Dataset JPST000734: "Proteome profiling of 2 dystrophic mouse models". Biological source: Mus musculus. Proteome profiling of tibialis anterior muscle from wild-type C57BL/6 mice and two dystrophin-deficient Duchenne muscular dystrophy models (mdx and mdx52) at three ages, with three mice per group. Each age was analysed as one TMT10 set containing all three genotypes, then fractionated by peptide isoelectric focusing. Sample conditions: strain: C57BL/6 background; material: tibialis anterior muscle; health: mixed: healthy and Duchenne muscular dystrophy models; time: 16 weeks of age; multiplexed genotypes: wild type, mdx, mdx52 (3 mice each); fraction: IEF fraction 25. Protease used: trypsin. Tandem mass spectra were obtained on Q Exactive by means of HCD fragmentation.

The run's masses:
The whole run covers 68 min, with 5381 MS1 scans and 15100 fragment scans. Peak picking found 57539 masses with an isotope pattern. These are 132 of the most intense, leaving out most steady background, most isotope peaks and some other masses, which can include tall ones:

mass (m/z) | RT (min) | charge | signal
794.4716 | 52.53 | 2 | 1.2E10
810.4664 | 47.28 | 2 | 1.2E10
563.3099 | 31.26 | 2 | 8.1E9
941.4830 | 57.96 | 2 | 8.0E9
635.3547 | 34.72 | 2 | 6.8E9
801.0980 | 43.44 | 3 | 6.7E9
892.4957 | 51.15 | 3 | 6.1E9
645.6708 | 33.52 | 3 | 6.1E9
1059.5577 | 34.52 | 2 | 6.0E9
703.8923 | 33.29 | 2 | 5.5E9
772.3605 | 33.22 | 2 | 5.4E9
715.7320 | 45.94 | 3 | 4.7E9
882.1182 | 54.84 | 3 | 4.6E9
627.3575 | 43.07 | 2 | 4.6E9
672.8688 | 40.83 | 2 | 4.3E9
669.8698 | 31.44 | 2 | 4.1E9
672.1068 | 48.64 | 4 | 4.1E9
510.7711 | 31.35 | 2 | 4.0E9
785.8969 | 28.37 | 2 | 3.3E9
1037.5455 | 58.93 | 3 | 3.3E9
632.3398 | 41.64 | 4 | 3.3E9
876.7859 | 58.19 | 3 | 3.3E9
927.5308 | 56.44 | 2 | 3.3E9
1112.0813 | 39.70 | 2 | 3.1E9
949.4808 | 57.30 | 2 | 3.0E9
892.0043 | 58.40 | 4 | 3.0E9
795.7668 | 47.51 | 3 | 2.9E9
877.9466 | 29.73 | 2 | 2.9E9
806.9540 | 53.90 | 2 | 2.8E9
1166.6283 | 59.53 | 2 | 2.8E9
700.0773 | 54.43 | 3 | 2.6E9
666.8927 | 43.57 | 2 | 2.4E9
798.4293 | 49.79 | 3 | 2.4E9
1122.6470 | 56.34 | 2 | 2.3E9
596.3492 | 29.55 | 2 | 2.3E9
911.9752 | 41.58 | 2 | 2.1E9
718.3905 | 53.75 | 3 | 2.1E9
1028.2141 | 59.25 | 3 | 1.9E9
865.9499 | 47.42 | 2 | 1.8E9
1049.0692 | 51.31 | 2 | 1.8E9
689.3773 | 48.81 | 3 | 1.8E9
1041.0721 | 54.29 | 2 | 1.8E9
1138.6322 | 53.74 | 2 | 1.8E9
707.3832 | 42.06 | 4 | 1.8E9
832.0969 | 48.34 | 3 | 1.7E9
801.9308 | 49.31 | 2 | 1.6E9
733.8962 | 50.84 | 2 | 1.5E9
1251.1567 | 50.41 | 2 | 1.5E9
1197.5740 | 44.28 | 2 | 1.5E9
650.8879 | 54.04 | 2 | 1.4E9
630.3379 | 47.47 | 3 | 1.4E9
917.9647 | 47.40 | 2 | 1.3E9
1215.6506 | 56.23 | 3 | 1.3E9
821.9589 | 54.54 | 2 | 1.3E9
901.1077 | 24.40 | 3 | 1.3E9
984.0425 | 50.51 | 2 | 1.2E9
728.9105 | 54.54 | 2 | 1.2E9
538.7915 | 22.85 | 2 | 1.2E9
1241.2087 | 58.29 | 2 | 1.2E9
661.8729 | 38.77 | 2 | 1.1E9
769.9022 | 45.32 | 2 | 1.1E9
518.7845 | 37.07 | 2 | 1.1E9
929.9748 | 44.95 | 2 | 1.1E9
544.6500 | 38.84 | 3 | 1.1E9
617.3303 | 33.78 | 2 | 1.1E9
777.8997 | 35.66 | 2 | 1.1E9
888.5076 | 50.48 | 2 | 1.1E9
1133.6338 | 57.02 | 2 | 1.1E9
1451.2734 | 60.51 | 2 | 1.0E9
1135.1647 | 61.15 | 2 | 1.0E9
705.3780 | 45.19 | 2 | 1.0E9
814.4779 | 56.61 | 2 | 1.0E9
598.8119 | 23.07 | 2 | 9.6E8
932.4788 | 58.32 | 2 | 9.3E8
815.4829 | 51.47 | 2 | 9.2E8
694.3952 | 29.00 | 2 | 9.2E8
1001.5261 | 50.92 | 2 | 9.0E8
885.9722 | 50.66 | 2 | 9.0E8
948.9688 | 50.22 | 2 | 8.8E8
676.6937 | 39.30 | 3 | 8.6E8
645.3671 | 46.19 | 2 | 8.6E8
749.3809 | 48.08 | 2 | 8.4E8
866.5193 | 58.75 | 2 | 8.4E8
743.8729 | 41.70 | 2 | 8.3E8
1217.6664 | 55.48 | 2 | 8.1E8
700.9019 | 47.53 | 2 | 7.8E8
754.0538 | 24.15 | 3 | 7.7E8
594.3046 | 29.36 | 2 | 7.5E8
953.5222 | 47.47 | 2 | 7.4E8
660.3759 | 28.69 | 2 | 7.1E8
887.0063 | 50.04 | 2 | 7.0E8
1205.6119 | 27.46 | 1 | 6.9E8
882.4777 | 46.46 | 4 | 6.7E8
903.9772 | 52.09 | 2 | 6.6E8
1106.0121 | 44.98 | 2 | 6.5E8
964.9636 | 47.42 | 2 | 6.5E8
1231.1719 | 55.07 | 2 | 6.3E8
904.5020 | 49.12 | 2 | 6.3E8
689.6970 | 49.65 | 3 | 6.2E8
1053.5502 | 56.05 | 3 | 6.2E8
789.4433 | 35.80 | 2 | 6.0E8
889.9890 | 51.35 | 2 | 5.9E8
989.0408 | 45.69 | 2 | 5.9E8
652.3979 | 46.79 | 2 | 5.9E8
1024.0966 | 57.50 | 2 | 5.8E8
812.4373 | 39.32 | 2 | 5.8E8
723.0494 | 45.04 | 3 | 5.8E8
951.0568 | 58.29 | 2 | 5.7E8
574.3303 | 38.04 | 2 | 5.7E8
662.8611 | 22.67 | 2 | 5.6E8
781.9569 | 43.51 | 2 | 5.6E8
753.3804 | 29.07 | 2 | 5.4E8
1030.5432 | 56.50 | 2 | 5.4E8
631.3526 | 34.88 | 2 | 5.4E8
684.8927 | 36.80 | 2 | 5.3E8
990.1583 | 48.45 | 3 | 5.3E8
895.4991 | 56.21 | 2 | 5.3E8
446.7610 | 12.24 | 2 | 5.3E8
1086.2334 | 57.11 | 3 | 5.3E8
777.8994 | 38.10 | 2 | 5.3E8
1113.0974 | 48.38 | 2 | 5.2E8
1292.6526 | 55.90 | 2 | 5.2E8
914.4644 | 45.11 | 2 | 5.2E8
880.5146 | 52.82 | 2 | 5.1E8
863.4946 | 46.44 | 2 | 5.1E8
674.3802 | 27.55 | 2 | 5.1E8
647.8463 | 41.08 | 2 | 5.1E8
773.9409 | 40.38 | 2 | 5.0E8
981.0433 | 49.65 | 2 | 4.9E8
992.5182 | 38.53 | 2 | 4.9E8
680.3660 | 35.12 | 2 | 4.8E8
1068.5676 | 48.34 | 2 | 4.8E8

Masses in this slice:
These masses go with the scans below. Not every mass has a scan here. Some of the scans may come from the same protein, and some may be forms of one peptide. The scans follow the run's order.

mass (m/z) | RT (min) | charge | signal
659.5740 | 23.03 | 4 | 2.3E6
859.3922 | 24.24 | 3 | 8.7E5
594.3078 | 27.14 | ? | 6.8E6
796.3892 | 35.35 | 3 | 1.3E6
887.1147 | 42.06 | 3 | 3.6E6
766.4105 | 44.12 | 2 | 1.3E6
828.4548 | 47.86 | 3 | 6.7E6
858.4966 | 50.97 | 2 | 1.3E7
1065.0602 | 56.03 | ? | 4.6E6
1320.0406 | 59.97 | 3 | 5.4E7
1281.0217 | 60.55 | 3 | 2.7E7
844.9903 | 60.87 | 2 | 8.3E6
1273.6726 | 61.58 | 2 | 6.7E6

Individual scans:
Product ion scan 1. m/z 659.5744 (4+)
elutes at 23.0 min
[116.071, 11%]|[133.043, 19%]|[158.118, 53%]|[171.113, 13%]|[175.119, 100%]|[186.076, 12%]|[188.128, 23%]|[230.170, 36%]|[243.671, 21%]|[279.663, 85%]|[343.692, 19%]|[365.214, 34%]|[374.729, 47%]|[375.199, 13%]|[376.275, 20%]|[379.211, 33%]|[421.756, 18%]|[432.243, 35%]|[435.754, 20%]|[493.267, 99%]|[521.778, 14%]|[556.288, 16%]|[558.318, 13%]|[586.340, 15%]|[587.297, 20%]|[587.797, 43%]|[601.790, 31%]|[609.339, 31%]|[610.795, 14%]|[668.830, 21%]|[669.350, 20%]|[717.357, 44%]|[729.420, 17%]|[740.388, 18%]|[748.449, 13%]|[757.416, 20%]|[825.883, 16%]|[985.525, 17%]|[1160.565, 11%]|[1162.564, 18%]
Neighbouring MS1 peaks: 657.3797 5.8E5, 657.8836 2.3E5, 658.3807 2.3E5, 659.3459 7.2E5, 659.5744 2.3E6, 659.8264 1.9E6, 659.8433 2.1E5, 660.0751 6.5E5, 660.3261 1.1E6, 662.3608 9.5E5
Candidate peptides: {"[TMT6plex]-RGDAGALDGC[Carbamidomethyl]PTQEDDTK[TMT6plex]DR": "99%"}
Fragment ions: immonium C(cam) at 133.043, y(1) at 175.119, tag ion at 230.170, b(3) 2+ at 279.663, b(5) 2+ at 343.692, y(4) 2+ at 374.729, b(6) 2+ at 379.211, y(5) 2+ at 432.243, b(7) 2+ at 435.754, b(8) 2+ at 493.267, b(9) 2+ at 521.778, b(3) at 558.318, b(10) 2+ at 601.790, y(9) 2+ at 668.830, b(5)-NH3 at 669.350, y(10) 2+ at 717.357, a(6) at 729.420, b(6)-NH3 at 740.388, y(4) at 748.449, b(6) at 757.416, y(12) 2+ at 825.883, b(8) at 985.525

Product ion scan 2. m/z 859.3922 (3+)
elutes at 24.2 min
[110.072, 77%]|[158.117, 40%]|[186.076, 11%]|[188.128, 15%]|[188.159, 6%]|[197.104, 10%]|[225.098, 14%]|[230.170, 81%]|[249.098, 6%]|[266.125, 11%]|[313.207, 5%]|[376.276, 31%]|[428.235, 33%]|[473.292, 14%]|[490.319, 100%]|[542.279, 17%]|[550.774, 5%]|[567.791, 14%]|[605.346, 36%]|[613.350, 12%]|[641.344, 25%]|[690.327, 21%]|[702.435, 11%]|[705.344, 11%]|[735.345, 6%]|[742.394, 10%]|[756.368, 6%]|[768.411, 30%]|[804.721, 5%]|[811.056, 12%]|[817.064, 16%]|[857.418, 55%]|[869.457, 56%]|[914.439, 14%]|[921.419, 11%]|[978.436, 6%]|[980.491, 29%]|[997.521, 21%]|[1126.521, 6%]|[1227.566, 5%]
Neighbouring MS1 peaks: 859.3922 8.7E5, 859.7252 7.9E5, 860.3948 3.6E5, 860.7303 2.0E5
Candidate peptides: {"[TMT6plex]-M[Oxidation]DNVTDGM[Oxidation]ETSHQTYDNK[TMT6plex]": "99%"}
Fragment ions: immonium H at 110.072, internal SH-CO at 197.104, internal SH at 225.098, tag ion at 230.170, internal HQ at 266.125, y(1) at 376.276, b(2)-CH4SO at 428.235, y(2)-NH3 at 473.292, y(2) at 490.319, b(3)-CH4SO at 542.279, y(7) 2+ at 567.791, y(3) at 605.346, b(4)-CH4SO at 641.344, b(4) at 705.344, b(5)-CH4SO at 742.394, y(4) at 768.411, b(6)-CH4SO at 857.418, y(5) at 869.457, b(7)-CH4SO at 914.439, b(6) at 921.419, b(7) at 978.436, y(6)-NH3 at 980.491, y(6) at 997.521

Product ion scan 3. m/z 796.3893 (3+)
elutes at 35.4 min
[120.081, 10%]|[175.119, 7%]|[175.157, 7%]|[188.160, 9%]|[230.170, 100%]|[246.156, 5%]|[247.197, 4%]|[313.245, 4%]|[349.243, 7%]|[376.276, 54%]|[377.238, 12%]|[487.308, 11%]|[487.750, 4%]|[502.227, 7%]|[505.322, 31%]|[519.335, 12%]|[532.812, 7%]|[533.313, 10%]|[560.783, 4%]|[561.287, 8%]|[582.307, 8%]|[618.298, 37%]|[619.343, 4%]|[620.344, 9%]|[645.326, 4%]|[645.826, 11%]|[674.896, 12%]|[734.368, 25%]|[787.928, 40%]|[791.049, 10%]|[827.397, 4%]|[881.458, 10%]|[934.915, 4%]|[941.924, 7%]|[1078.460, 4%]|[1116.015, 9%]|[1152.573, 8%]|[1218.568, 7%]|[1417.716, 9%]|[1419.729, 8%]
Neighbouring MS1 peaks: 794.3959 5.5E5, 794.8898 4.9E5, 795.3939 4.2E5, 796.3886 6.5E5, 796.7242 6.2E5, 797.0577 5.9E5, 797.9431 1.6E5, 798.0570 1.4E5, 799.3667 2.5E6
Candidate peptides: {"[TMT6plex]-FQNDRTEDE[Methyl]QFNDEK[TMT6plex]": "85%", "other": "15%"}
Fragment ions: immonium F at 120.081, tag ion at 230.170, a(1) at 349.243, y(1) at 376.276, b(1) at 377.238, y(2)-H2O at 487.308, b(6)-NH3 2+ at 487.750, internal DRTE at 502.227, y(2) at 505.322, b(7) 2+ at 560.783, b(8) 2+ at 618.298, b(3) at 619.343, y(3) at 620.344, b(4) at 734.368, b(11) 2+ at 827.397, y(5) at 881.458, b(13) 2+ at 941.924, y(7) at 1152.573, b(8)-NH3 at 1218.568

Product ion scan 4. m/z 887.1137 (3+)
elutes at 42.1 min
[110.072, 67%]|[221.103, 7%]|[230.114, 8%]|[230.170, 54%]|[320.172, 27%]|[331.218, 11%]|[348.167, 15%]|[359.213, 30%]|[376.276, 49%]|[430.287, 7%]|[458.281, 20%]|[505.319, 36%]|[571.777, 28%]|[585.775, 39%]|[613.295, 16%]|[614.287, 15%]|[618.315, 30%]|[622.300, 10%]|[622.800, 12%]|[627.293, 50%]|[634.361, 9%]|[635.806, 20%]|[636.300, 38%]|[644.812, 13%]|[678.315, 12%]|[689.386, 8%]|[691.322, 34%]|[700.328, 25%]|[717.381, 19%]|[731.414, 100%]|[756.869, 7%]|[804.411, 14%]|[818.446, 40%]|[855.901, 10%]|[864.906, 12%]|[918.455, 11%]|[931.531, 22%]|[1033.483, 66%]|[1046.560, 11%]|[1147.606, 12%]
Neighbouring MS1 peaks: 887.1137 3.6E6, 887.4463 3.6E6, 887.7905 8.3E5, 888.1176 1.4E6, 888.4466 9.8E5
Candidate peptides: {"[TMT6plex]-EVC[Carbamidomethyl]VSGGDHTQLTDLSPEEK[TMT6plex]": "99%"}
Fragment ions: immonium H at 110.072, internal TQ at 230.114, tag ion at 230.170, a(1) at 331.218, b(1) at 359.213, y(1) at 376.276, a(2) at 430.287, b(2) at 458.281, y(2) at 505.319, b(9) 2+ at 585.775, b(3) at 618.315, b(10)-H2O 2+ at 627.293, y(3) at 634.361, b(10) 2+ at 636.300, a(4) at 689.386, b(11)-H2O 2+ at 691.322, b(11) 2+ at 700.328, b(4) at 717.381, y(4) at 731.414, b(12) 2+ at 756.869, b(5) at 804.411, y(5) at 818.446, b(14)-H2O 2+ at 855.901, b(14) 2+ at 864.906, b(7) at 918.455, y(6) at 931.531, b(8) at 1033.483, y(7) at 1046.560, y(8) at 1147.606

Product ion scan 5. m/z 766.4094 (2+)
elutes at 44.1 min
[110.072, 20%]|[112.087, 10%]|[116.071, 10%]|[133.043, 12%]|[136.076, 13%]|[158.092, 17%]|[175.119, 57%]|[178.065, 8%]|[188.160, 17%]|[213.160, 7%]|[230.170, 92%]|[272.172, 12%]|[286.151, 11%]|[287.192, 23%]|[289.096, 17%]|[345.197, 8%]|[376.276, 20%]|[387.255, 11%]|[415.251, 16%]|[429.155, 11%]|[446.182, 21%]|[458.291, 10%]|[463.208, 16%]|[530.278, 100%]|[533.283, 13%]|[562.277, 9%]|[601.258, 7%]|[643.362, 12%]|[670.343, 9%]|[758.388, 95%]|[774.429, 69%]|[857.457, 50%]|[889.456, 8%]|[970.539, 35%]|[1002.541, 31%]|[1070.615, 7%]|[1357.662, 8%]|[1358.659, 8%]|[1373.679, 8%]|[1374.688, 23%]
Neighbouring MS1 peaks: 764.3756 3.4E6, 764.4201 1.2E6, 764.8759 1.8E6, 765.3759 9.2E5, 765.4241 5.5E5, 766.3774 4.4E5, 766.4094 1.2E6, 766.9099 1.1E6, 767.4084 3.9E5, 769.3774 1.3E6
Candidate peptides: {"[TMT6plex]-GQDIDVLVC[Carbamidomethyl]QR": "99%"}
Fragment ions: immonium R-NH3 at 112.087, immonium C(cam) at 133.043, y(1)-NH3 at 158.092, y(1) at 175.119, internal VL at 213.160, tag ion at 230.170, y(2)-NH3 at 286.151, b(1) at 287.192, internal C[Carbamidomethyl]Q at 289.096, a(2) at 387.255, b(2) at 415.251, y(3)-NH3 at 446.182, y(3) at 463.208, b(3) at 530.278, y(4) at 562.277, b(4) at 643.362, b(5) at 758.388, y(6) at 774.429, b(6) at 857.457, y(7) at 889.456, b(7) at 970.539, y(8) at 1002.541

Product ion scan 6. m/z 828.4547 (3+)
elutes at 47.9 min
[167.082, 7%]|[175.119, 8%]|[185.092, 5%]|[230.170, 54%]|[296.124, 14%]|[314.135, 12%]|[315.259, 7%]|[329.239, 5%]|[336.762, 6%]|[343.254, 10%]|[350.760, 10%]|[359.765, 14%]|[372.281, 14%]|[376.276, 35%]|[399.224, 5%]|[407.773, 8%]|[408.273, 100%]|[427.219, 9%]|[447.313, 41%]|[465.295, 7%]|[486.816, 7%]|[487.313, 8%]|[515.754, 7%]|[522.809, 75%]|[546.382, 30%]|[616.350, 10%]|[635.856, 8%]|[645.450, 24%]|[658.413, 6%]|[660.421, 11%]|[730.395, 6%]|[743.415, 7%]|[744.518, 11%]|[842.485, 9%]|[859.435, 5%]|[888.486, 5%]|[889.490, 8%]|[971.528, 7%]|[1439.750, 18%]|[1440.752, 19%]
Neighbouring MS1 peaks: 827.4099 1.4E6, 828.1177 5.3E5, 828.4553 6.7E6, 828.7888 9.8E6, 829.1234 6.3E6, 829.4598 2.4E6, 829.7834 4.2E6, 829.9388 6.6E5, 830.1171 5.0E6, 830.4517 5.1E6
Candidate peptides: {"[TMT6plex]-IK[TMT6plex]N[Deamidated]NDPELEEVNLNNIR": "95%"}
Fragment ions: y(1) at 175.119, tag ion at 230.170, a(1) at 315.259, b(1) at 343.254, b(2) 2+ at 350.760, b(3) 2+ at 408.273, b(4) 2+ at 465.295, b(5) 2+ at 522.809, b(7) 2+ at 635.856, y(6) at 743.415, y(7) at 842.485, y(8) at 971.528, y(12) at 1439.750, y(12) 13C at 1440.752

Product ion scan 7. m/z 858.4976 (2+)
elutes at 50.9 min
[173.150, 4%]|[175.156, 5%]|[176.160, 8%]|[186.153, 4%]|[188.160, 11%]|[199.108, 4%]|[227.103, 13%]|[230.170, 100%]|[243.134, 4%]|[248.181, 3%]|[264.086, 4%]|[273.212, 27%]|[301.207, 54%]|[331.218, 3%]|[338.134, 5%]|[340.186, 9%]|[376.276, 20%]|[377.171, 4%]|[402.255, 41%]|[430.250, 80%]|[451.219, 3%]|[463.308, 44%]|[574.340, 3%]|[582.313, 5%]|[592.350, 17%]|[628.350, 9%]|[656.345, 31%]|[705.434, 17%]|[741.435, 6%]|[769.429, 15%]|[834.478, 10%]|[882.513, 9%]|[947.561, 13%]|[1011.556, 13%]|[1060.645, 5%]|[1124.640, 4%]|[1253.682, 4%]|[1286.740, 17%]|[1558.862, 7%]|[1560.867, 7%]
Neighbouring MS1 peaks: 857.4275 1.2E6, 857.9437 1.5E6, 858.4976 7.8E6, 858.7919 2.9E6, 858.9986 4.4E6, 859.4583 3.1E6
Candidate peptides: {"[TMT6plex]-AEPEILELESK[TMT6plex]": "99%"}
Fragment ions: internal EP-CO at 199.108, internal EP at 227.103, tag ion at 230.170, internal EI at 243.134, a(1) at 273.212, b(1) at 301.207, internal PEI at 340.186, y(1) at 376.276, a(2) at 402.255, b(2) at 430.250, y(2) at 463.308, y(3)-H2O at 574.340, internal PEILE at 582.313, y(3) at 592.350, a(4) at 628.350, b(4) at 656.345, y(4) at 705.434, a(5) at 741.435, b(5) at 769.429, y(5) at 834.478, b(6) at 882.513, y(6) at 947.561, b(7) at 1011.556, y(7) at 1060.645, b(8) at 1124.640, b(9) at 1253.682, y(9) at 1286.740

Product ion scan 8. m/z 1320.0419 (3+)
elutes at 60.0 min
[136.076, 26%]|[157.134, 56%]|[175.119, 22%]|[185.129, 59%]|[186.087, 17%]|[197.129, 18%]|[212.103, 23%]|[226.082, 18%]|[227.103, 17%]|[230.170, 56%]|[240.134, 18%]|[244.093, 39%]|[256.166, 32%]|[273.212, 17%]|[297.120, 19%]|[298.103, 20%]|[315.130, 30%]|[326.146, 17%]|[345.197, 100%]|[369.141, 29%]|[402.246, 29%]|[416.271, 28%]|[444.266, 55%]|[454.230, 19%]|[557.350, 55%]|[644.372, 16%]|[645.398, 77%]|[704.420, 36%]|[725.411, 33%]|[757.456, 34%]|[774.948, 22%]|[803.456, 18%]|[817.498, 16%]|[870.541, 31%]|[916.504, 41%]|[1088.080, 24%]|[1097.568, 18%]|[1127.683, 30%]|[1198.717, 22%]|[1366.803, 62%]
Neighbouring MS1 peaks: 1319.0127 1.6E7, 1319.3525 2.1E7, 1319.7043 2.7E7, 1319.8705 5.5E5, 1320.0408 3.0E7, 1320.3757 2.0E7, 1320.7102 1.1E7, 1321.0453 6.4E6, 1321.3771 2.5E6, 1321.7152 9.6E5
Candidate peptides: {"[TMT6plex]-DVLFLK[TMT6plex]DC[Carbamidomethyl]VGPEVENAC[Carbamidomethyl]ANPAAGTVILLENLR at M+2": "85%", "[TMT6plex]-DVLFLK[TMT6plex]DC[Carbamidomethyl]VGPEVEN[Deamidated]AC[Carbamidomethyl]ANPAAGTVILLENLR at M+1": "10%"}
Fragment ions (first sequence): y(1) at 175.119, internal NA at 186.087, internal NP at 212.103, internal EN-H2O at 226.082, internal PE at 227.103, tag ion at 230.170, internal PAA at 240.134, internal EN at 244.093, internal ENA-H2O at 297.120, internal ENA at 315.130, b(1) at 345.197, y(3) at 402.246, a(2) at 416.271, b(2) at 444.266, b(3) at 557.350, y(5) at 644.372, b(7) 2+ at 645.398, b(4) at 704.420, b(8) 2+ at 725.411, y(6) at 757.456, b(9) 2+ at 774.948, b(10) 2+ at 803.456, b(5) at 817.498, y(7) at 870.541, b(12) 2+ at 916.504, y(10) at 1127.683, y(11) at 1198.717, y(13) at 1366.803

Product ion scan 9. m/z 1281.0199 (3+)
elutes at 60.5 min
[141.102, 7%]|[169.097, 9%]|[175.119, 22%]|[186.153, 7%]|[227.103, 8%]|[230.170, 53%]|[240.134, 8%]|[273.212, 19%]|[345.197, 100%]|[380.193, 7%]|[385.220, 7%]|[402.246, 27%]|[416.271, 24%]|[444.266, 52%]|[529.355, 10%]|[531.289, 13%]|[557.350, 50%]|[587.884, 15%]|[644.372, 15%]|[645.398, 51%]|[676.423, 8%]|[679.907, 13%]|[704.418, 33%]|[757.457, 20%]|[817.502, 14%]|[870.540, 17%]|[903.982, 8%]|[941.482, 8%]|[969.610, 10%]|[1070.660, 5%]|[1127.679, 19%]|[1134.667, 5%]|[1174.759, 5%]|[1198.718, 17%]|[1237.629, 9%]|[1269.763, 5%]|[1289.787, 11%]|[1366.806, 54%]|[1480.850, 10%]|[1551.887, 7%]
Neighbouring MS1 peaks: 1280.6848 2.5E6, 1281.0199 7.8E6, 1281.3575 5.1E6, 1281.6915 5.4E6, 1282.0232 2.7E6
Candidate peptides: {"[TMT6plex]-VLFLK[TMT6plex]DC[Carbamidomethyl]VGPEVENAC[Carbamidomethyl]ANPAAGTVILLENLR": "90%"}
Fragment ions: y(1) at 175.119, tag ion at 230.170, internal PAA at 240.134, y(3)-NH3 at 385.220, y(3) at 402.246, y(4) at 531.289, b(6) 2+ at 587.884, y(5) at 644.372, y(6) at 757.457, y(7) at 870.540, y(8) at 969.610, y(9) at 1070.660, y(10) at 1127.679, b(6) at 1174.759, y(11) at 1198.718, y(12) at 1269.763, y(13) at 1366.806, y(14) at 1480.850, y(15) at 1551.887

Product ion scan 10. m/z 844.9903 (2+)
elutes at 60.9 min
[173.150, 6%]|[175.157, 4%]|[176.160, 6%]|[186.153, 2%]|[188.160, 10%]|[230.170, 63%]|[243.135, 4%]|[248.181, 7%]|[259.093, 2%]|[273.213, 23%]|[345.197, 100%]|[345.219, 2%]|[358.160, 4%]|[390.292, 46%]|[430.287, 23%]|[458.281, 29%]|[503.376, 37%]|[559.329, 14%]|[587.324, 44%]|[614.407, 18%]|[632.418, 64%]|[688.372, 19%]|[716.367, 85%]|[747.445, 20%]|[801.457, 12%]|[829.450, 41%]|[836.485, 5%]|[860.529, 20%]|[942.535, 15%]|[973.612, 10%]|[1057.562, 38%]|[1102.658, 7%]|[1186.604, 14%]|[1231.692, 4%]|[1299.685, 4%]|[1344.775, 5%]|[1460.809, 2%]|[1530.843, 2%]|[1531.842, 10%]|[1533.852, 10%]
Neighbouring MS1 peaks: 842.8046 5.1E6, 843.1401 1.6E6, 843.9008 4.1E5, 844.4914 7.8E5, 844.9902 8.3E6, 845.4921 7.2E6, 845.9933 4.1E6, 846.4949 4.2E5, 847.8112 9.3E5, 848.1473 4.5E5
Candidate peptides: no peptide assigned

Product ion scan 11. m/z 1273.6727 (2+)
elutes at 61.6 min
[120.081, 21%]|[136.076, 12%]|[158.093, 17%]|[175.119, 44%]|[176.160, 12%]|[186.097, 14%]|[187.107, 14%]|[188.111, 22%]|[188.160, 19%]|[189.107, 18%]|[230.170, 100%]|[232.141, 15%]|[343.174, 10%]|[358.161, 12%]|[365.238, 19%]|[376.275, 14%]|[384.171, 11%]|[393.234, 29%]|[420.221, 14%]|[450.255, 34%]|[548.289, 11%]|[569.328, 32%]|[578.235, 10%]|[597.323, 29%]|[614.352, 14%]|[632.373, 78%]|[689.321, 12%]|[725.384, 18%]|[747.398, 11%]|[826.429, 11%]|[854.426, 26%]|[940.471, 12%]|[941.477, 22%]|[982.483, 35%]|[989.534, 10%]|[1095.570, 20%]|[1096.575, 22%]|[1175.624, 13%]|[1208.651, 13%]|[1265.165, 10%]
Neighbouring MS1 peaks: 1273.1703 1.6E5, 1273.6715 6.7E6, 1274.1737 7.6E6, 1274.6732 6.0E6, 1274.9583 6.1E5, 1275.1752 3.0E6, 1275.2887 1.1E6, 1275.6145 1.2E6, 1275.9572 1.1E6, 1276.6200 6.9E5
Candidate peptides: {"[TMT6plex]-YGFQEQLLYSVLEDLVSTGR": "99%"}
Fragment ions: immonium F at 120.081, immonium Y at 136.076, y(1)-NH3 at 158.093, y(1) at 175.119, internal SV at 187.107, tag ion at 230.170, y(2) at 232.141, internal LED at 358.161, a(1) at 365.238, b(1) at 393.234, y(4) at 420.221, b(2) at 450.255, a(3) at 569.328, b(3) at 597.323, y(6) at 632.373, b(4) at 725.384, y(7) at 747.398, a(5) at 826.429, b(5) at 854.426, b(6) at 982.483, y(9) at 989.534, b(7) at 1095.570, b(7) 13C at 1096.575, y(11) at 1175.624, b(8) at 1208.651, precursor-NH3 2+ at 1265.165

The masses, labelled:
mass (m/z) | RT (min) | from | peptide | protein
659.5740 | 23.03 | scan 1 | [TMT6plex]-RGDAGALDGC[Carbamidomethyl]PTQEDDTK[TMT6plex]DR | Ahnak2
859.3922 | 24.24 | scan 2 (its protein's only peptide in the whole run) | [TMT6plex]-M[Oxidation]DNVTDGM[Oxidation]ETSHQTYDNK[TMT6plex] | Colec12 (rests on one peptide)
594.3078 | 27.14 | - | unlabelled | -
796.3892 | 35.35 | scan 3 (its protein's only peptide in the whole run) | [TMT6plex]-FQNDRTEDE[Methyl]QFNDEK[TMT6plex] | Cab39 (rests on one peptide)
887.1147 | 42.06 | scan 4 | [TMT6plex]-EVC[Carbamidomethyl]VSGGDHTQLTDLSPEEK[TMT6plex] | Akap12
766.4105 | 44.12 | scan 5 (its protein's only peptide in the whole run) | [TMT6plex]-GQDIDVLVC[Carbamidomethyl]QR | Themis2 (rests on one peptide)
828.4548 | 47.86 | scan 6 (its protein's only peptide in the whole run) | [TMT6plex]-IK[TMT6plex]N[Deamidated]NDPELEEVNLNNIR | Tmod1 (rests on one peptide)
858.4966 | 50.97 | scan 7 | [TMT6plex]-AEPEILELESK[TMT6plex] | Akap12
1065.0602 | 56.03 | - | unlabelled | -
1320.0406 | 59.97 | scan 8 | [TMT6plex]-DVLFLK[TMT6plex]DC[Carbamidomethyl]VGPEVENAC[Carbamidomethyl]ANPAAGTVILLENLR at M+2 | Pgk1
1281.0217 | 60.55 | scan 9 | [TMT6plex]-VLFLK[TMT6plex]DC[Carbamidomethyl]VGPEVENAC[Carbamidomethyl]ANPAAGTVILLENLR | Pgk1
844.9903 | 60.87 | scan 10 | unlabelled | -
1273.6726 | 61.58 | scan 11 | [TMT6plex]-YGFQEQLLYSVLEDLVSTGR | Ufl1

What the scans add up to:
- Scans 4 and 7: 2 peptides of A-kinase anchor protein 12 (Akap12, Q9WTQ5). These scans cover residues 452-471 and 1495-1505 of its 1684 residues.
- Scans 8 and 9: 2 peptides of Phosphoglycerate kinase 1 (Pgk1, P09411). These scans cover residues 92-123 of its 417 residues.